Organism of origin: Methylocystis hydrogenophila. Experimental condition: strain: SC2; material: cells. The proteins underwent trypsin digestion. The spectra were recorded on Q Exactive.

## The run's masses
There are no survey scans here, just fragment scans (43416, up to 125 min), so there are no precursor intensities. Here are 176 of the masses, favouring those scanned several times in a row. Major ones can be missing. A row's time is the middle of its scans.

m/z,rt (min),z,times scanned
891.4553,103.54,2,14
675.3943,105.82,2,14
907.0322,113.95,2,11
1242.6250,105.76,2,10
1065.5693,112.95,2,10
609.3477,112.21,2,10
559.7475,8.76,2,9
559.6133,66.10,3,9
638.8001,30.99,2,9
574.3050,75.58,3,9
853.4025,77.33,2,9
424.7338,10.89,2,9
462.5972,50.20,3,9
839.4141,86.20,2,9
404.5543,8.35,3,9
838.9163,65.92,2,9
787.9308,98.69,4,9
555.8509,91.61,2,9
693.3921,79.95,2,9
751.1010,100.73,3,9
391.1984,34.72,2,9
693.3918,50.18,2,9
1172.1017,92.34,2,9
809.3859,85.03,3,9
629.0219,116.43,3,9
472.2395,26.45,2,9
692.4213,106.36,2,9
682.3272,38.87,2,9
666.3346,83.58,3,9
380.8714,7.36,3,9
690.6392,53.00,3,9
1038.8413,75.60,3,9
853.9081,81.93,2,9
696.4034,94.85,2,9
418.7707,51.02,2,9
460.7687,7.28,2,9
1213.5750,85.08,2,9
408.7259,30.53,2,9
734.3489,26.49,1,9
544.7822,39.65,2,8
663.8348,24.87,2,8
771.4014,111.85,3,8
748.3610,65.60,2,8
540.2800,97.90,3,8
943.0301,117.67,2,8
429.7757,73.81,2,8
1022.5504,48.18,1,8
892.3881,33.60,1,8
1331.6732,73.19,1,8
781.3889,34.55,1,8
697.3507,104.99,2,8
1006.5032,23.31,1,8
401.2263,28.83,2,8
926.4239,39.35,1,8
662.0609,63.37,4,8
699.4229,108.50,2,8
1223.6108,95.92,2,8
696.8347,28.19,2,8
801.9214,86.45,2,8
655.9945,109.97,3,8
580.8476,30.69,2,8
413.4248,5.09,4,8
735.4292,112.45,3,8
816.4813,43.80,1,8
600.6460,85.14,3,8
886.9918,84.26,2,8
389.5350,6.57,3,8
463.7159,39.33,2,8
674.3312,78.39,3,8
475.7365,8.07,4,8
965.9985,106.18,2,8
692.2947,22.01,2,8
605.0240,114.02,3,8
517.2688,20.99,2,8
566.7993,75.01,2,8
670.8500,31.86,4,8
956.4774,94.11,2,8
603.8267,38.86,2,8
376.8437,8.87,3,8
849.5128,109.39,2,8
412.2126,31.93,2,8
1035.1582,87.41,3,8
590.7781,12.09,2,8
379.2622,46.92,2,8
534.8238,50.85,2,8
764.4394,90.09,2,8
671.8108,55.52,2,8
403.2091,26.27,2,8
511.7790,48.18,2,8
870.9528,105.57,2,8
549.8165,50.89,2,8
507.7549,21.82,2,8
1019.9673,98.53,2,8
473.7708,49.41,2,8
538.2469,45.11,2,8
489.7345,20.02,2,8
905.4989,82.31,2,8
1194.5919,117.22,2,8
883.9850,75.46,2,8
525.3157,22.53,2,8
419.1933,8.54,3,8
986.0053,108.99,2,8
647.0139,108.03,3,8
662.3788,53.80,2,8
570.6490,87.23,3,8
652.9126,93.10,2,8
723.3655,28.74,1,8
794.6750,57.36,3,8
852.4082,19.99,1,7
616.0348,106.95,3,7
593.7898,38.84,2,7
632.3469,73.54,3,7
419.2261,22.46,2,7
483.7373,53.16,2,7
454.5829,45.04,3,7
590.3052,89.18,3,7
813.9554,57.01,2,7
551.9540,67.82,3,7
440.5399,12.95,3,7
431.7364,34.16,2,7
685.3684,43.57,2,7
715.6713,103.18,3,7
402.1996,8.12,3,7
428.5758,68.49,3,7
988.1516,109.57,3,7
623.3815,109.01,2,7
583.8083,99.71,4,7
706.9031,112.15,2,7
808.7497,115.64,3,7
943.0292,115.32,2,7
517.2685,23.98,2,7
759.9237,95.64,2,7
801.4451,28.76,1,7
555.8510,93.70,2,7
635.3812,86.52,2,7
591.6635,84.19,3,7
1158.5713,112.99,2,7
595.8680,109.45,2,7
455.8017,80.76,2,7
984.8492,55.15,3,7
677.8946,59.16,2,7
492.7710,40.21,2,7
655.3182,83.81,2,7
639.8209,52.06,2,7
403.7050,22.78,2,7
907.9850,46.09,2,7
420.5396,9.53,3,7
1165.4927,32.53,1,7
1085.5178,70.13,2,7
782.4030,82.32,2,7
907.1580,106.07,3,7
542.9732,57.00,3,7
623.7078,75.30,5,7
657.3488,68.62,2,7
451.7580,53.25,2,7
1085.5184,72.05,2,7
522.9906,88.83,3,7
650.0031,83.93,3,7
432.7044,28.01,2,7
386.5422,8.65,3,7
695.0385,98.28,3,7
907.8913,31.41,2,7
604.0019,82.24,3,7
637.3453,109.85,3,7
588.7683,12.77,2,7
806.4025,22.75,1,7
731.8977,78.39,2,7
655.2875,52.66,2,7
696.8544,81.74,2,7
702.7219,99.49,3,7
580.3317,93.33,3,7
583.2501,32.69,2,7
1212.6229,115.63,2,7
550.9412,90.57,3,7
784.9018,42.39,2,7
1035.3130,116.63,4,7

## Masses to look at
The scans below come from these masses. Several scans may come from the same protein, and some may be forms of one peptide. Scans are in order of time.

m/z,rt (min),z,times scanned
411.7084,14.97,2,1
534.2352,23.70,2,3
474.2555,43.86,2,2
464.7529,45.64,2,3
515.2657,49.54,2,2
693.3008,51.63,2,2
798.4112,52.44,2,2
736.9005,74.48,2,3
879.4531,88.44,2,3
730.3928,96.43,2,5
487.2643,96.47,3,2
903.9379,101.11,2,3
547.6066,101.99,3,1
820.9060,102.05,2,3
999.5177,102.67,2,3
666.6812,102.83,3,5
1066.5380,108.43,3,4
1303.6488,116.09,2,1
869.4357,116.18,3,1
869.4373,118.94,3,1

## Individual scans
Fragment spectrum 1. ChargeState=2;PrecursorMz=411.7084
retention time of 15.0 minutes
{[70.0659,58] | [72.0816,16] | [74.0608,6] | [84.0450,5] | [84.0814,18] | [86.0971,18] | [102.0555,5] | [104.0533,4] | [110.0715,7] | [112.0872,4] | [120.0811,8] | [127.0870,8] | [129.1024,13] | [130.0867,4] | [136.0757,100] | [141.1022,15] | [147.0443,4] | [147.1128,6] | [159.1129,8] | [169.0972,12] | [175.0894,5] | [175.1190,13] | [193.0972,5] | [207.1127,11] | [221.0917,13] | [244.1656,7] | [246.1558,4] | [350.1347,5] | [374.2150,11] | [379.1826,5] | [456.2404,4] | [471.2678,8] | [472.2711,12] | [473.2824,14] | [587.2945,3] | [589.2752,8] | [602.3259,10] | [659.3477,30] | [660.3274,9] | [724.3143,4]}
Peptide: YGEVQAR (near certain)
Fragment matches: {"72.08": "immonium V", "84.05": "immonium E-H2O", "102.06": "immonium E", "112.09": "immonium R-NH3", "136.08": "immonium Y", "175.12": "y1", "193.10": "a2", "221.09": "b2", "246.16": "y2", "350.13": "b3", "374.22": "y3", "473.28": "y4", "602.33": "y5", "659.35": "y6"}

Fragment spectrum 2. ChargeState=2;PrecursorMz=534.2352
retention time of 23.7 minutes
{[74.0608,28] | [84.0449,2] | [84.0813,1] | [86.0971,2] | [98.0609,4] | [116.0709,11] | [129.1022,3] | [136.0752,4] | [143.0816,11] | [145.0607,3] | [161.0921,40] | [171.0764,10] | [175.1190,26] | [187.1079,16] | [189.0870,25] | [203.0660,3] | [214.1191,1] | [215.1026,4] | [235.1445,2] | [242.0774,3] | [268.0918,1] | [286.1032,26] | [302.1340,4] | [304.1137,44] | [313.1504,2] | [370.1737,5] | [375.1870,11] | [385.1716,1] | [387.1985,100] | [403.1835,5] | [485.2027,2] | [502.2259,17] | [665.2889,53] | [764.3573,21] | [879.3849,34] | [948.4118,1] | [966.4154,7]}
Peptide: TSDVYDPDR (near certain)
Fragment matches: {"74.06": "a1", "136.08": "immonium Y", "161.09": "a2", "171.08": "b2-H2O", "175.12": "y1", "187.11": "int. DV-CO", "189.09": "b2", "203.07": "int. SD", "215.10": "int. DV", "286.10": "b3-H2O", "302.13": "int. SDV", "304.11": "b3", "370.17": "y3-NH3", "375.19": "a4", "385.17": "b4-H2O", "387.20": "y3", "403.18": "b4", "485.20": "y4-NH3", "502.23": "y4", "665.29": "y5", "764.36": "y6", "879.38": "y7", "948.41": "y8-H2O", "966.42": "y8"}

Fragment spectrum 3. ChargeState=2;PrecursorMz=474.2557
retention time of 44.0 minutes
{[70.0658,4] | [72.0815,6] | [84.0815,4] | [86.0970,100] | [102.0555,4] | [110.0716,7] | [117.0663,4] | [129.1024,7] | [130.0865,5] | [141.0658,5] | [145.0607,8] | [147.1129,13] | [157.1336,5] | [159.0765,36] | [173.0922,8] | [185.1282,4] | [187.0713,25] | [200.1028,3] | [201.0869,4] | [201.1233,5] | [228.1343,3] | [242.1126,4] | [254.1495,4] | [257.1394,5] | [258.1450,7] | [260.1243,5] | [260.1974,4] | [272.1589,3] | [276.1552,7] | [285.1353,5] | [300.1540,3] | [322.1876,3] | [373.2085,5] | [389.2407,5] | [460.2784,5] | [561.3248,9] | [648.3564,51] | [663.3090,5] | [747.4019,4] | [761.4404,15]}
Peptide: DAISTALEK (very likely)
Fragment matches: {"84.08": "immonium K-NH3", "86.10": "immonium L/I", "102.06": "immonium E", "129.10": "y1-H2O", "130.09": "y1-NH3", "147.11": "y1", "157.13": "int. AI-CO", "159.08": "a2", "173.09": "int. TA", "185.13": "int. AI", "187.07": "b2", "201.12": "int. IS", "242.11": "int. STA-H2O", "258.15": "y2-H2O", "260.12": "int. STA", "272.16": "a3", "276.16": "y2", "300.15": "b3", "373.21": "int. AIST", "389.24": "y3", "460.28": "y4", "561.32": "y5", "648.36": "y6", "761.44": "y7"}

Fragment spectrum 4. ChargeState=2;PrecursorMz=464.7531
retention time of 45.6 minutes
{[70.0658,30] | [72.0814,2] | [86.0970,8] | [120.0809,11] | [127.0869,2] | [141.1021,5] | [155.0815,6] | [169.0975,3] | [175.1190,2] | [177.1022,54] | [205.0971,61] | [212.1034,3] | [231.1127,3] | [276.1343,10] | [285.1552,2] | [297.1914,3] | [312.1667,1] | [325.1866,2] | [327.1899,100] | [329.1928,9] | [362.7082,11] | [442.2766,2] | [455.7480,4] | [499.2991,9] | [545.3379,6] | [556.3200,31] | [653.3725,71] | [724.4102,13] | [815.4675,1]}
Peptide: GFAPGGIGPR (near certain)
Fragment matches: {"70.07": "immonium P", "86.10": "immonium L/I", "120.08": "immonium F", "127.09": "int. PG-CO", "141.10": "int. AP-CO", "155.08": "int. PG", "169.10": "int. AP", "175.12": "y1", "177.10": "a2", "205.10": "b2", "212.10": "int. PGG", "276.13": "b3", "285.16": "int. GGIG", "312.17": "y3-NH3", "325.19": "int. PGGI", "327.19": "y7^2+", "329.19": "y3", "362.71": "y8^2+", "442.28": "y4", "455.75": "p-H2O^2+", "499.30": "y5", "556.32": "y6", "653.37": "y7", "724.41": "y8"}

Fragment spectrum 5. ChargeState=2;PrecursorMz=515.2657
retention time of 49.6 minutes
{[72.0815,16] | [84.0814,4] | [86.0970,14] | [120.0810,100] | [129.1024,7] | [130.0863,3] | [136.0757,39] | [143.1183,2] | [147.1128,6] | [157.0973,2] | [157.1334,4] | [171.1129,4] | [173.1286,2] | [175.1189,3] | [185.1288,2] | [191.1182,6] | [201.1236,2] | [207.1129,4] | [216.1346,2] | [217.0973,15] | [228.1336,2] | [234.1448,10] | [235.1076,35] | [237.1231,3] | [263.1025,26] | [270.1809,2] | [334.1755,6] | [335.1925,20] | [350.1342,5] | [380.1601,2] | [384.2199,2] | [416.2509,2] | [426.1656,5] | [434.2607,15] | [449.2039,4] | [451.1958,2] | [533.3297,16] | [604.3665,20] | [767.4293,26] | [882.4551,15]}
Peptide: FDYAVVTSK (near certain)
Fragment matches: {"72.08": "immonium V", "84.08": "immonium K-NH3", "120.08": "immonium F", "129.10": "y1-H2O", "130.09": "y1-NH3", "136.08": "immonium Y", "143.12": "int. AV-CO", "147.11": "y1", "171.11": "int. AV", "173.13": "int. VT-CO", "201.12": "int. VT", "216.13": "y2-H2O", "234.14": "y2", "235.11": "a2", "263.10": "b2", "270.18": "int. AVV", "334.18": "int. YAV", "335.19": "y3", "350.13": "int. DYA", "384.22": "y7^2+", "416.25": "y4-H2O", "426.17": "b3", "434.26": "y4", "449.20": "int. DYAV", "533.33": "y5", "604.37": "y6", "767.43": "y7", "882.46": "y8"}

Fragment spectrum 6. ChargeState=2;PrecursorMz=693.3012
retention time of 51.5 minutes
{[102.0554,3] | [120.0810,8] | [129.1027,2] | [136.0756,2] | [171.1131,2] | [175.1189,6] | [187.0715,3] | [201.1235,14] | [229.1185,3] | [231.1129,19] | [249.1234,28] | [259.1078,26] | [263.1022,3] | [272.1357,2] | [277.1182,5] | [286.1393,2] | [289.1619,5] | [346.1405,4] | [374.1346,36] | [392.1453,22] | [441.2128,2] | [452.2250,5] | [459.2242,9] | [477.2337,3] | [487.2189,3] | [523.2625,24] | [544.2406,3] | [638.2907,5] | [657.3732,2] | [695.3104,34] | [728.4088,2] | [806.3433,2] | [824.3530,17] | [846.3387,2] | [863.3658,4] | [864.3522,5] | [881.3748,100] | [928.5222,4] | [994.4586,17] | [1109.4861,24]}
Peptide: EFDIGEGDAYNR (toss-up) or EFDLGEGDAYNR (long shot)
These differ only by I and L, which have the same mass.
Fragment matches (best match): {"102.06": "a1", "120.08": "immonium F", "136.08": "immonium Y", "171.11": "int. IG", "175.12": "y1", "187.07": "int. GE", "201.12": "int. DI-CO", "229.12": "int. DI", "249.12": "a2", "259.11": "b2-H2O", "263.10": "int. FD", "272.14": "y2-NH3", "277.12": "b2", "286.14": "int. DIG", "289.16": "y2", "374.13": "b3-H2O", "392.15": "b3", "452.23": "y3", "487.22": "b4-H2O", "523.26": "y4", "544.24": "b5-H2O", "638.29": "y5", "695.31": "y6", "806.34": "y7-H2O", "824.35": "y7", "863.37": "y8-H2O", "864.35": "y8-NH3", "881.37": "y8", "994.46": "y9", "1109.49": "y10"}

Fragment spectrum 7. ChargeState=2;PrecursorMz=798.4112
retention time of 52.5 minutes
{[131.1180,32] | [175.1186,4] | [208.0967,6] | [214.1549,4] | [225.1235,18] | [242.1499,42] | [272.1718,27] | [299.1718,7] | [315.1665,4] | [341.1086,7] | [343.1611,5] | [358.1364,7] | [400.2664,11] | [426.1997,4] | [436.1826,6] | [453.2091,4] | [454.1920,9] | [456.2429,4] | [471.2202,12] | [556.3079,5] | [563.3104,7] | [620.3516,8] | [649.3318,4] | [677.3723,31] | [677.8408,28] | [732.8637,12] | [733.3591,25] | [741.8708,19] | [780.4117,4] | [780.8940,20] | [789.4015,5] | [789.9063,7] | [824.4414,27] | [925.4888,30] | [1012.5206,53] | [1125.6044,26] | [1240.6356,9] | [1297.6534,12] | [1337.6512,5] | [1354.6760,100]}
Peptide: LQGGDLSTFGGYKPR (near certain)
Fragment matches: {"175.12": "y1", "214.15": "a2", "225.12": "b2-NH3", "242.15": "b2", "272.17": "y2", "299.17": "b3", "343.16": "int. GGDL", "358.14": "int. QGGD", "400.27": "y3", "453.21": "b5-H2O", "454.19": "b5-NH3", "471.22": "b5", "563.31": "y10^2+", "620.35": "y5", "649.33": "y12^2+", "677.37": "y6", "677.84": "y13^2+", "732.86": "y14-H2O^2+", "733.36": "y14-NH3^2+", "741.87": "y14^2+", "789.40": "p-H2O^2+", "789.91": "p-NH3^2+", "824.44": "y7", "925.49": "y8", "1012.52": "y9", "1125.60": "y10", "1240.64": "y11", "1297.65": "y12", "1337.65": "y13-NH3", "1354.68": "y13"}

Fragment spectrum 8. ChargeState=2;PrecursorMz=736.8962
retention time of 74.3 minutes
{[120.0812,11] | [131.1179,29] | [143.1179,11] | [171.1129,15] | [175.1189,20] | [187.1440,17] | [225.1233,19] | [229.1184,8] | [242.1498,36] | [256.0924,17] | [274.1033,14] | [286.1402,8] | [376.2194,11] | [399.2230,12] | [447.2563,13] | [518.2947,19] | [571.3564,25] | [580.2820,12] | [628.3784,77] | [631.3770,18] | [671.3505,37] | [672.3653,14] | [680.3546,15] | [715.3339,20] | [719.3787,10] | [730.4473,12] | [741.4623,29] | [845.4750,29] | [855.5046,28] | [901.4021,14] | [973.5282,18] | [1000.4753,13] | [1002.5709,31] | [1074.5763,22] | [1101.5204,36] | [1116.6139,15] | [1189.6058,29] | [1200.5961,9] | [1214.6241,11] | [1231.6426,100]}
Peptide: IQDNFNLGPSLVR (near certain)
Fragment matches: {"120.08": "immonium F", "143.12": "int. LG-CO", "171.11": "int. LG", "175.12": "y1", "225.12": "b2-NH3", "242.15": "b2", "571.36": "y5", "628.38": "y6", "671.35": "y12-H2O^2+", "680.35": "y12^2+", "741.46": "y7", "855.50": "y8", "1002.57": "y9", "1116.61": "y10", "1214.62": "y11-NH3", "1231.64": "y11"}

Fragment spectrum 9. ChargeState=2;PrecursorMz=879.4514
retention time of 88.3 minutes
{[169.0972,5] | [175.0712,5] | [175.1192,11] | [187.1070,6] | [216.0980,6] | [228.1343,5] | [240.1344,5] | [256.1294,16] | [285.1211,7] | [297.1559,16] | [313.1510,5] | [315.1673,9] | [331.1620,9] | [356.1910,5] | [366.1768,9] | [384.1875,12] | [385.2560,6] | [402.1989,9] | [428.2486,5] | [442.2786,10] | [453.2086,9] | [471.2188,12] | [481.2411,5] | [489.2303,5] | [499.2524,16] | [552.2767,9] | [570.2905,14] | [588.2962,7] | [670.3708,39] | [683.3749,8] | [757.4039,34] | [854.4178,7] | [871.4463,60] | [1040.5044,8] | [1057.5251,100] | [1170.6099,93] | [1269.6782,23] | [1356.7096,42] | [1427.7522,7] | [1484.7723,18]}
Peptide: SSVGASVLWNSPMGPIR (near certain)
Fragment matches: {"169.10": "int. SV-H2O", "175.07": "b2", "175.12": "y1", "187.11": "int. SV", "216.10": "int. GAS", "228.13": "int. VGA", "256.13": "b3-H2O", "313.15": "b4-H2O", "315.17": "int. SVGA", "331.16": "b4", "384.19": "b5-H2O", "385.26": "y3", "402.20": "b5", "442.28": "y4", "471.22": "b6-H2O", "489.23": "b6", "570.29": "b7-H2O", "588.30": "b7", "670.37": "y6", "683.37": "b8-H2O", "757.40": "y7", "854.42": "y8-NH3", "871.45": "y8", "1040.50": "y9-NH3", "1057.53": "y9", "1170.61": "y10", "1269.68": "y11", "1356.71": "y12", "1427.75": "y13", "1484.77": "y14"}

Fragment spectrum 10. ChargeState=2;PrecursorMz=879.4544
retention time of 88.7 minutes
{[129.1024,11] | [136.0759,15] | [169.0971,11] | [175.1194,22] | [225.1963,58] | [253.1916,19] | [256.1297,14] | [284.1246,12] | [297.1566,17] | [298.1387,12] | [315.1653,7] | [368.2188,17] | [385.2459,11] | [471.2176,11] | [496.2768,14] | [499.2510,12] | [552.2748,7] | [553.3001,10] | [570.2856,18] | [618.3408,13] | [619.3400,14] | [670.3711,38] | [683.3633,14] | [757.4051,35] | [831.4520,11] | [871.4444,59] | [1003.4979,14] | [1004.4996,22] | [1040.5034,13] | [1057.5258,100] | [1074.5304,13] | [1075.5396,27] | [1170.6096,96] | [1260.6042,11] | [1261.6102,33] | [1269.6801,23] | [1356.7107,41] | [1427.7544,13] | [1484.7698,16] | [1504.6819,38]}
Same precursor as scan 9 and at about the same time. The peaks in common include that scan's y7, y8, y9, y10, y11, y12, y13 and y14.
Peptide: SSVGASVLWNSPMGPIR (near certain)
Fragment matches: {"175.12": "y1", "256.13": "b3-H2O", "315.17": "int. SVGA", "471.22": "b6-H2O", "570.29": "b7-H2O", "670.37": "y6", "757.41": "y7", "871.44": "y8", "1040.50": "y9-NH3", "1057.53": "y9", "1170.61": "y10", "1269.68": "y11", "1356.71": "y12", "1427.75": "y13", "1484.77": "y14"}

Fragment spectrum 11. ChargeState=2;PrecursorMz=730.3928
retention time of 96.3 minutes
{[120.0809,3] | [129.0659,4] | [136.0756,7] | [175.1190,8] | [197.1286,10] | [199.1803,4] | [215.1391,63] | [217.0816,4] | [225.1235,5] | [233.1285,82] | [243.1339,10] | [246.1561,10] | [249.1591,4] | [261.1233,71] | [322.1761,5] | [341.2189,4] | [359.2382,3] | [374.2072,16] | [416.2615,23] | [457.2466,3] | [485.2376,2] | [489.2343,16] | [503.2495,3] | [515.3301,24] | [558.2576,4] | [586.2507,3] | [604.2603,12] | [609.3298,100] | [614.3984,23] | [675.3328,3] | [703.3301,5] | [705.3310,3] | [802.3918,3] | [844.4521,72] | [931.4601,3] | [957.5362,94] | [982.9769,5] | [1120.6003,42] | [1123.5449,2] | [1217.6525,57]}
Peptide: EIPYIDDVVGIAR (near certain)
Fragment matches: {"136.08": "immonium Y", "175.12": "y1", "215.14": "a2", "225.12": "b2-H2O", "233.13": "int. PY-CO", "243.13": "b2", "246.16": "y2", "261.12": "int. PY", "322.18": "b3-H2O", "341.22": "int. VGIA", "359.24": "y3", "374.21": "int. IPY", "416.26": "y4", "485.24": "b4-H2O", "489.23": "int. PYID", "503.25": "b4", "515.33": "y5", "604.26": "int. PYIDD", "609.33": "y11^2+", "614.40": "y6", "703.33": "int. PYIDDV", "844.45": "y8", "957.54": "y9", "1120.60": "y10", "1217.65": "y11"}

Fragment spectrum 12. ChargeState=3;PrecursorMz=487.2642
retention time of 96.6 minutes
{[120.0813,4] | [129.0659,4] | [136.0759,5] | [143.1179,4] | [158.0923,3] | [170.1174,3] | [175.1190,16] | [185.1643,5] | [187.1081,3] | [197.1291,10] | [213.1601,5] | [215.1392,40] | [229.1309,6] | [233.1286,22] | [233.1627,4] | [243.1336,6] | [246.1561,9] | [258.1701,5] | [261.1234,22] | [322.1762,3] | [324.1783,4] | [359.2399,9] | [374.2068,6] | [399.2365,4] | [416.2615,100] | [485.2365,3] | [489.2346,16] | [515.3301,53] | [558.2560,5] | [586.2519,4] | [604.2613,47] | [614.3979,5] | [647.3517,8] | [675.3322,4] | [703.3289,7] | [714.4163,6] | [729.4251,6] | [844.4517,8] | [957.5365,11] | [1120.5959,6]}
Same neutral mass as scan 11, in a different charge state and at about the same time. Shared peaks include that scan's y2, y3, y4, y5, y6, y8, y9 and y10.
Peptide: EIPYIDDVVGIAR (near certain)
Fragment matches: {"136.08": "immonium Y", "158.09": "y1-NH3", "175.12": "y1", "215.14": "a2", "229.13": "y2-NH3", "233.13": "int. PY-CO", "243.13": "b2", "246.16": "y2", "258.17": "y5^2+", "261.12": "int. PY", "322.18": "b3-H2O", "359.24": "y3", "374.21": "y10^3+", "399.24": "y4-NH3", "416.26": "y4", "485.24": "b4-H2O", "489.23": "int. PYID", "515.33": "y5", "604.26": "int. PYIDD", "614.40": "y6", "703.33": "int. PYIDDV", "729.43": "y7", "844.45": "y8", "957.54": "y9", "1120.60": "y10"}

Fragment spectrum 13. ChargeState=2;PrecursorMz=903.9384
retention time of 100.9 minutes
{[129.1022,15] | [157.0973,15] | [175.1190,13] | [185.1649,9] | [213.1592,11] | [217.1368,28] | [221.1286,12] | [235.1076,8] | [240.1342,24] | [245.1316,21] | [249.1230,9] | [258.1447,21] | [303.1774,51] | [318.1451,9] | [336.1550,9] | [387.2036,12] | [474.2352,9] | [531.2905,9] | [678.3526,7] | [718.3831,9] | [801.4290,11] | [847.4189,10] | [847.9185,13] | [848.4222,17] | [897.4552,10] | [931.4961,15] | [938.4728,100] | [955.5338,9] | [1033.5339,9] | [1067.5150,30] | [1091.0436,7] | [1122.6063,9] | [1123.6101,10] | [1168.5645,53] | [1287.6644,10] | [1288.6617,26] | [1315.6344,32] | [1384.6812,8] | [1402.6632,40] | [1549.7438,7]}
Peptide: GVTFSFTEPYFLDQR (near certain)
Fragment matches: {"129.10": "a2", "157.10": "b2", "175.12": "y1", "221.13": "int. TF-CO", "235.11": "int. FS", "240.13": "b3-H2O", "249.12": "int. TF", "258.14": "b3", "303.18": "y2", "318.15": "int. TFS-H2O", "336.16": "int. TFS", "387.20": "b4-H2O", "474.24": "b5-H2O", "531.29": "y4", "678.35": "y5", "938.47": "y7", "1067.52": "y8", "1168.56": "y9", "1315.63": "y10", "1402.66": "y11", "1549.74": "y12"}

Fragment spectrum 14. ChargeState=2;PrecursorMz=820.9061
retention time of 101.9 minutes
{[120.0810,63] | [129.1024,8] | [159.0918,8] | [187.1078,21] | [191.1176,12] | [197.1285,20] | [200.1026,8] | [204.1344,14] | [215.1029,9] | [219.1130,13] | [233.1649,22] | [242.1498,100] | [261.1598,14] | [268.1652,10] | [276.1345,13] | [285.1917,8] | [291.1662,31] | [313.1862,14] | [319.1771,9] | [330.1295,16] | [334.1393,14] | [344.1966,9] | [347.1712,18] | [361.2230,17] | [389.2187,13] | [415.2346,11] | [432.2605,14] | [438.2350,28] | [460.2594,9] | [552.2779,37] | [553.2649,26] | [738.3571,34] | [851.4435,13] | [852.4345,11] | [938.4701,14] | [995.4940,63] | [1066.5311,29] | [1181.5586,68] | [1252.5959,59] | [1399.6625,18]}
Peptide: unidentified

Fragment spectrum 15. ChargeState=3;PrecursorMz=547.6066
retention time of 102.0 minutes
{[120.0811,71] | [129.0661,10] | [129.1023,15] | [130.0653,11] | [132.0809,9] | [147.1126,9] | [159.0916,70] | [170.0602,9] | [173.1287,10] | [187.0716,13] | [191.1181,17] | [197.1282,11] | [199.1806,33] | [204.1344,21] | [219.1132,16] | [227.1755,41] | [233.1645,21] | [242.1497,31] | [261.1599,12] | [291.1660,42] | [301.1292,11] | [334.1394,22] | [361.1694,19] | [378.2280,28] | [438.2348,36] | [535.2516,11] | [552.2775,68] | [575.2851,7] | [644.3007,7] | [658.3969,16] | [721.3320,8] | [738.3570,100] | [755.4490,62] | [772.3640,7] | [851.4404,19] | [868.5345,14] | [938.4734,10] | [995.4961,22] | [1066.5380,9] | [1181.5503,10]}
Peptide: unassigned

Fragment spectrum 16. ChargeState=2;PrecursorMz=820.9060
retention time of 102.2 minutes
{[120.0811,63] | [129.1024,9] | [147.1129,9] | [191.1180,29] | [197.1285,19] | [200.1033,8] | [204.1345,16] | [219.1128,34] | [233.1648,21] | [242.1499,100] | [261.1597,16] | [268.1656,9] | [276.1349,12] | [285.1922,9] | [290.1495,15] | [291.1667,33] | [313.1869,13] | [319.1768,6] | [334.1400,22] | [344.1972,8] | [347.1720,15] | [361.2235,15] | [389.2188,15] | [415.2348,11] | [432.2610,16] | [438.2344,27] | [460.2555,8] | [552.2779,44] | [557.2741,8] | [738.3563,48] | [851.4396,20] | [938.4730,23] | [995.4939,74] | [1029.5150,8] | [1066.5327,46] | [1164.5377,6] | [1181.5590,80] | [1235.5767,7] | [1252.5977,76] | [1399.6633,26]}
Peptide: no peptide assigned

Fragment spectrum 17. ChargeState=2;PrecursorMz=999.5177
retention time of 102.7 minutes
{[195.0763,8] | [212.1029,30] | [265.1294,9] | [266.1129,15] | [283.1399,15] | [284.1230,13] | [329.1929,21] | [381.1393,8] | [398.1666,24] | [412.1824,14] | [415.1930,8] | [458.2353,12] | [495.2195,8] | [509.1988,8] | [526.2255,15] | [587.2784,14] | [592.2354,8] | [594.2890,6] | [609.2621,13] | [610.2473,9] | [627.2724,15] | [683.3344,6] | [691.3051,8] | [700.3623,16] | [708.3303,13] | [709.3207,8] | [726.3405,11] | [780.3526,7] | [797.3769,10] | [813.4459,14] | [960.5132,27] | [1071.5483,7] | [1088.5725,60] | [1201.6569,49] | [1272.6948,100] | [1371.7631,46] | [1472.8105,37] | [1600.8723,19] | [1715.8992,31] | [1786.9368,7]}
Peptide: NPADQTVAIQFLLEEGPR (near certain)
Fragment matches: {"195.08": "b2-NH3", "212.10": "b2", "265.13": "b3-H2O", "266.11": "b3-NH3", "283.14": "b3", "284.12": "int. PAD", "329.19": "y3", "381.14": "b4-NH3", "398.17": "b4", "412.18": "int. PADQ", "458.24": "y4", "509.20": "b5-NH3", "526.23": "b5", "587.28": "y5", "609.26": "b6-H2O", "610.25": "b6-NH3", "627.27": "b6", "683.33": "y6-NH3", "700.36": "y6", "708.33": "b7-H2O", "709.32": "b7-NH3", "726.34": "b7", "780.35": "b8-NH3", "797.38": "b8", "813.45": "y7", "960.51": "y8", "1071.55": "y9-NH3", "1088.57": "y9", "1201.66": "y10", "1272.69": "y11", "1371.76": "y12", "1472.81": "y13", "1600.87": "y14", "1715.90": "y15", "1786.94": "y16"}

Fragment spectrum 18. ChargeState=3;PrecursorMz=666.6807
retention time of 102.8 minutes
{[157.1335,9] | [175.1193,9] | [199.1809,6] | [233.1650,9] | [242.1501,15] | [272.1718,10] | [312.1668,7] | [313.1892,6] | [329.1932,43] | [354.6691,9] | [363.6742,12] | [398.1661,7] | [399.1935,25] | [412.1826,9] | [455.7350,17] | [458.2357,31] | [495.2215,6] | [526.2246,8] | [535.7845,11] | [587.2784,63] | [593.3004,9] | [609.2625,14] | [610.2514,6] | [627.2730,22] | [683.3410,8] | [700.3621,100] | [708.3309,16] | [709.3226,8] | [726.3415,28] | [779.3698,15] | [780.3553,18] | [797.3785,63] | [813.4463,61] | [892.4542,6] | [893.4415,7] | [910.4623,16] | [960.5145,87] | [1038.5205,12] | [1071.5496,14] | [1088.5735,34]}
The same neutral mass as scan 17, at another charge and at about the same time. Recurring here: scan 17's b8, y3, y4, y5, y6, y7, y8 and y9.
Peptide: NPADQTVAIQFLLEEGPR (near certain)
Fragment matches: {"175.12": "y1", "242.15": "int. IQ", "272.17": "y2", "312.17": "y3-NH3", "313.19": "int. AIQ", "329.19": "y3", "398.17": "b4", "412.18": "int. PADQ", "458.24": "y4", "526.22": "b5", "535.78": "y9-H2O^2+", "587.28": "y5", "609.26": "b6-H2O", "610.25": "b6-NH3", "627.27": "b6", "683.34": "y6-NH3", "700.36": "y6", "708.33": "b7-H2O", "726.34": "b7", "779.37": "b8-H2O", "780.36": "b8-NH3", "797.38": "b8", "813.45": "y7", "892.45": "b9-H2O", "893.44": "b9-NH3", "910.46": "b9", "960.51": "y8", "1038.52": "b10", "1071.55": "y9-NH3", "1088.57": "y9"}

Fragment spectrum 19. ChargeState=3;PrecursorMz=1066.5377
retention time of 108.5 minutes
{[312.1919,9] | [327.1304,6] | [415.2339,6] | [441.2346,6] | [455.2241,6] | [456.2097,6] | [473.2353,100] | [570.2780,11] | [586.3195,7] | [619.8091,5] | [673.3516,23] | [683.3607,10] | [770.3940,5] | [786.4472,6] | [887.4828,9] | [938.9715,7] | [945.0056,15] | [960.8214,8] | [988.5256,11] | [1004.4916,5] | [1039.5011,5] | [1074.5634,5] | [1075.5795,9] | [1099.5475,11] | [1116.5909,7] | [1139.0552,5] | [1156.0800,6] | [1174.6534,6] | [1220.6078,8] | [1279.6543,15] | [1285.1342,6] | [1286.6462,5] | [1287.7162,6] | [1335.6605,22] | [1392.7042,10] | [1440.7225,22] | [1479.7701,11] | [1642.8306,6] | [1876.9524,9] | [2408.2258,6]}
Peptide: FGIPITEELSFSPHYSIYQTTISIPNDK (near certain)
Fragment matches: {"312.19": "int. PIT", "327.13": "int. PND", "415.23": "b4", "441.23": "int. PITE", "455.22": "y4-H2O", "456.21": "y4-NH3", "473.24": "y4", "570.28": "int. PITEE", "586.32": "y5", "673.35": "y6", "683.36": "int. PITEEL", "887.48": "y8", "938.97": "y16^2+", "960.82": "y25^3+", "988.53": "y9", "1099.55": "y19^2+", "1116.59": "y10", "1156.08": "b20^2+", "1220.61": "y21^2+", "1279.65": "y11", "1285.13": "y22^2+", "1335.66": "y23^2+", "1440.72": "y25^2+", "1479.77": "y13", "1642.83": "y14", "1876.95": "y16"}

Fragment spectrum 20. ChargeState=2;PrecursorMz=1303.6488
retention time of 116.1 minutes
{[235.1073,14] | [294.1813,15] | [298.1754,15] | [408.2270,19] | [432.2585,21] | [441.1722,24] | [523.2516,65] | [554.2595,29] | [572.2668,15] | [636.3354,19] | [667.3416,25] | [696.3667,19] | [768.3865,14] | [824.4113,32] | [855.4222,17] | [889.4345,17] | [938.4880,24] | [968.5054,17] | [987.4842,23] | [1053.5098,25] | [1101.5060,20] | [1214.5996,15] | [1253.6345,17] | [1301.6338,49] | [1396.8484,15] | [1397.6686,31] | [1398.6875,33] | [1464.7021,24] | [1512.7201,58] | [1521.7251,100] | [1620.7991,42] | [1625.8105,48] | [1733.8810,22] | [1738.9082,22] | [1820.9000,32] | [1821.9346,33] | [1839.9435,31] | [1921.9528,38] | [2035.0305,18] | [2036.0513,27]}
Peptide: ESQGGLLTSLVGYSLNYSTIDNFK (near certain)
Fragment matches: {"294.18": "y2", "408.23": "y3", "441.17": "b5-H2O", "523.25": "y4", "554.26": "b6-H2O", "572.27": "b6", "636.34": "y5", "667.34": "b7-H2O", "768.39": "b8-H2O", "824.41": "y7", "855.42": "b9-H2O", "968.51": "b10-H2O", "987.48": "y8", "1101.51": "y9", "1214.60": "y10", "1301.63": "y11", "1464.70": "y12", "1521.73": "y13", "1620.80": "y14", "1733.88": "y15", "1820.90": "y16", "1921.95": "y17", "2035.03": "y18"}

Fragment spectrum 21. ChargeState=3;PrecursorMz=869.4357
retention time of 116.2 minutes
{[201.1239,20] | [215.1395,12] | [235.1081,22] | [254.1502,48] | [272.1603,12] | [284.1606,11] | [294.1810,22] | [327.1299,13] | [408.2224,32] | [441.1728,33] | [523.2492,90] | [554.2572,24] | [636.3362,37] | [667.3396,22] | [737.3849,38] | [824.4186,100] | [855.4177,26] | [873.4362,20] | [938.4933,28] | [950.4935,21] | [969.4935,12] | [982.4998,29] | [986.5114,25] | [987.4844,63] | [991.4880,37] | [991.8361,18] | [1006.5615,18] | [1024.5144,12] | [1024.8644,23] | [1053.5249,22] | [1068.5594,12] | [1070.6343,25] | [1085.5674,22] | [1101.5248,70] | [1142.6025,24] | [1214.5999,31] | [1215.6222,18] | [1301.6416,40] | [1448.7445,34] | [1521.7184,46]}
Same neutral mass as scan 20, at another charge and at about the same time. Shared peaks include that scan's y4, y5, y7, y8, y9, y10, y11 and y13.
Peptide: ESQGGLLTSLVGYSLNYSTIDNFK (near certain)
Fragment matches: {"201.12": "int. SL", "215.14": "int. LT", "294.18": "y2", "327.13": "b3-H2O", "408.22": "y3", "441.17": "b5-H2O", "523.25": "y4", "554.26": "b6-H2O", "636.34": "y5", "667.34": "b7-H2O", "737.38": "y6", "824.42": "y7", "855.42": "b9-H2O", "873.44": "b9", "969.49": "b10-NH3", "986.51": "b10", "987.48": "y8", "1068.56": "b11-NH3", "1085.57": "b11", "1101.52": "y9", "1142.60": "b12", "1214.60": "y10", "1301.64": "y11", "1521.72": "y13"}

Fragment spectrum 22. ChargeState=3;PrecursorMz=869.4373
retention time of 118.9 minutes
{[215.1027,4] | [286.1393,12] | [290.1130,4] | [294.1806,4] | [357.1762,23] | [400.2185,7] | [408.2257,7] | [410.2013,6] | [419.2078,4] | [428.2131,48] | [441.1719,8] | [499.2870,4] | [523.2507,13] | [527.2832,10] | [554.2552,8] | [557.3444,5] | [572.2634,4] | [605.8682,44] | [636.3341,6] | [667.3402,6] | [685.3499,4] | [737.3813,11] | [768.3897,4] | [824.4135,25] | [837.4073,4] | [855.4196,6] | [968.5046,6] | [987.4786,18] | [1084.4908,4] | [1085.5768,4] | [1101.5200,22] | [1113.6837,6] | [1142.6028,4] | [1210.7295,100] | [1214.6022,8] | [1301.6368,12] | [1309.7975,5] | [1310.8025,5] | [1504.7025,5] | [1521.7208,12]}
The same precursor as scan 21, but 3 min later. The peaks in common include scan 21's y5, y6, y7, y8, y9, y10, y11 and y13.
Peptide: ESQGGLLTSLVGYSLNYSTIDNFK (near certain)
Fragment matches: {"294.18": "y2", "408.23": "y3", "441.17": "b5-H2O", "523.25": "y4", "554.26": "b6-H2O", "572.26": "b6", "636.33": "y5", "667.34": "b7-H2O", "685.35": "b7", "737.38": "y6", "768.39": "b8-H2O", "824.41": "y7", "855.42": "b9-H2O", "968.50": "b10-H2O", "987.48": "y8", "1084.49": "y9-NH3", "1085.58": "b11", "1101.52": "y9", "1142.60": "b12", "1214.60": "y10", "1301.64": "y11", "1504.70": "y13-NH3", "1521.72": "y13"}
Looks chimeric with: DVAAAVPPGGAALFLLVR (2+), giving b2 215.10, b3 286.14, b4 357.18, b5 428.21, b6 527.28, y11 1113.68, y12 1210.73, y13 1309.80

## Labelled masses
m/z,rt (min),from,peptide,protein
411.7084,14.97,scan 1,YGEVQAR,ABC-F family ATP-binding cassette domain-containing protein (A0ABX6EKH7)
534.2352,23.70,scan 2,TSDVYDPDR,bamA
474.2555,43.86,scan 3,DAISTALEK,Response regulator (A0A3G8MA89)
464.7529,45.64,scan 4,GFAPGGIGPR,bamA
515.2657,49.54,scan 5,FDYAVVTSK,bamA
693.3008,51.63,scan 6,EFDIGEGDAYNR (I or L uncertain),bamA
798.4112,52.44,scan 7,LQGGDLSTFGGYKPR,bamA
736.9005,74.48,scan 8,IQDNFNLGPSLVR,bamA
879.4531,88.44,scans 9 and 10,SSVGASVLWNSPMGPIR,bamA
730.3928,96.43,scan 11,EIPYIDDVVGIAR,bamA
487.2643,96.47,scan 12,EIPYIDDVVGIAR,bamA
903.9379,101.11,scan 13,GVTFSFTEPYFLDQR,bamA
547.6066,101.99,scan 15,not assigned,-
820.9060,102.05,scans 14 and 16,not assigned,-
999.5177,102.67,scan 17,NPADQTVAIQFLLEEGPR,bamA
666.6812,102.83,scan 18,NPADQTVAIQFLLEEGPR,bamA
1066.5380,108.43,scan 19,FGIPITEELSFSPHYSIYQTTISIPNDK,bamA
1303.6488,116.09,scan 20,ESQGGLLTSLVGYSLNYSTIDNFK,bamA
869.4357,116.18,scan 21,ESQGGLLTSLVGYSLNYSTIDNFK,bamA
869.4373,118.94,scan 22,ESQGGLLTSLVGYSLNYSTIDNFK,bamA

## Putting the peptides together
- Scans 2, 4, 5, 6, 7, 8, 9, 10, 11, 12, 13, 17, 18, 19, 20, 21 and 22: 12 peptides of Outer membrane protein assembly factor BamA (bamA, A0A3G8M9K9, Methylocystis rosea). These scans cover residues 146-154, 266-283, 305-316, 404-418, 449-476, 519-542, 577-627 and 727-752 of its 769 residues.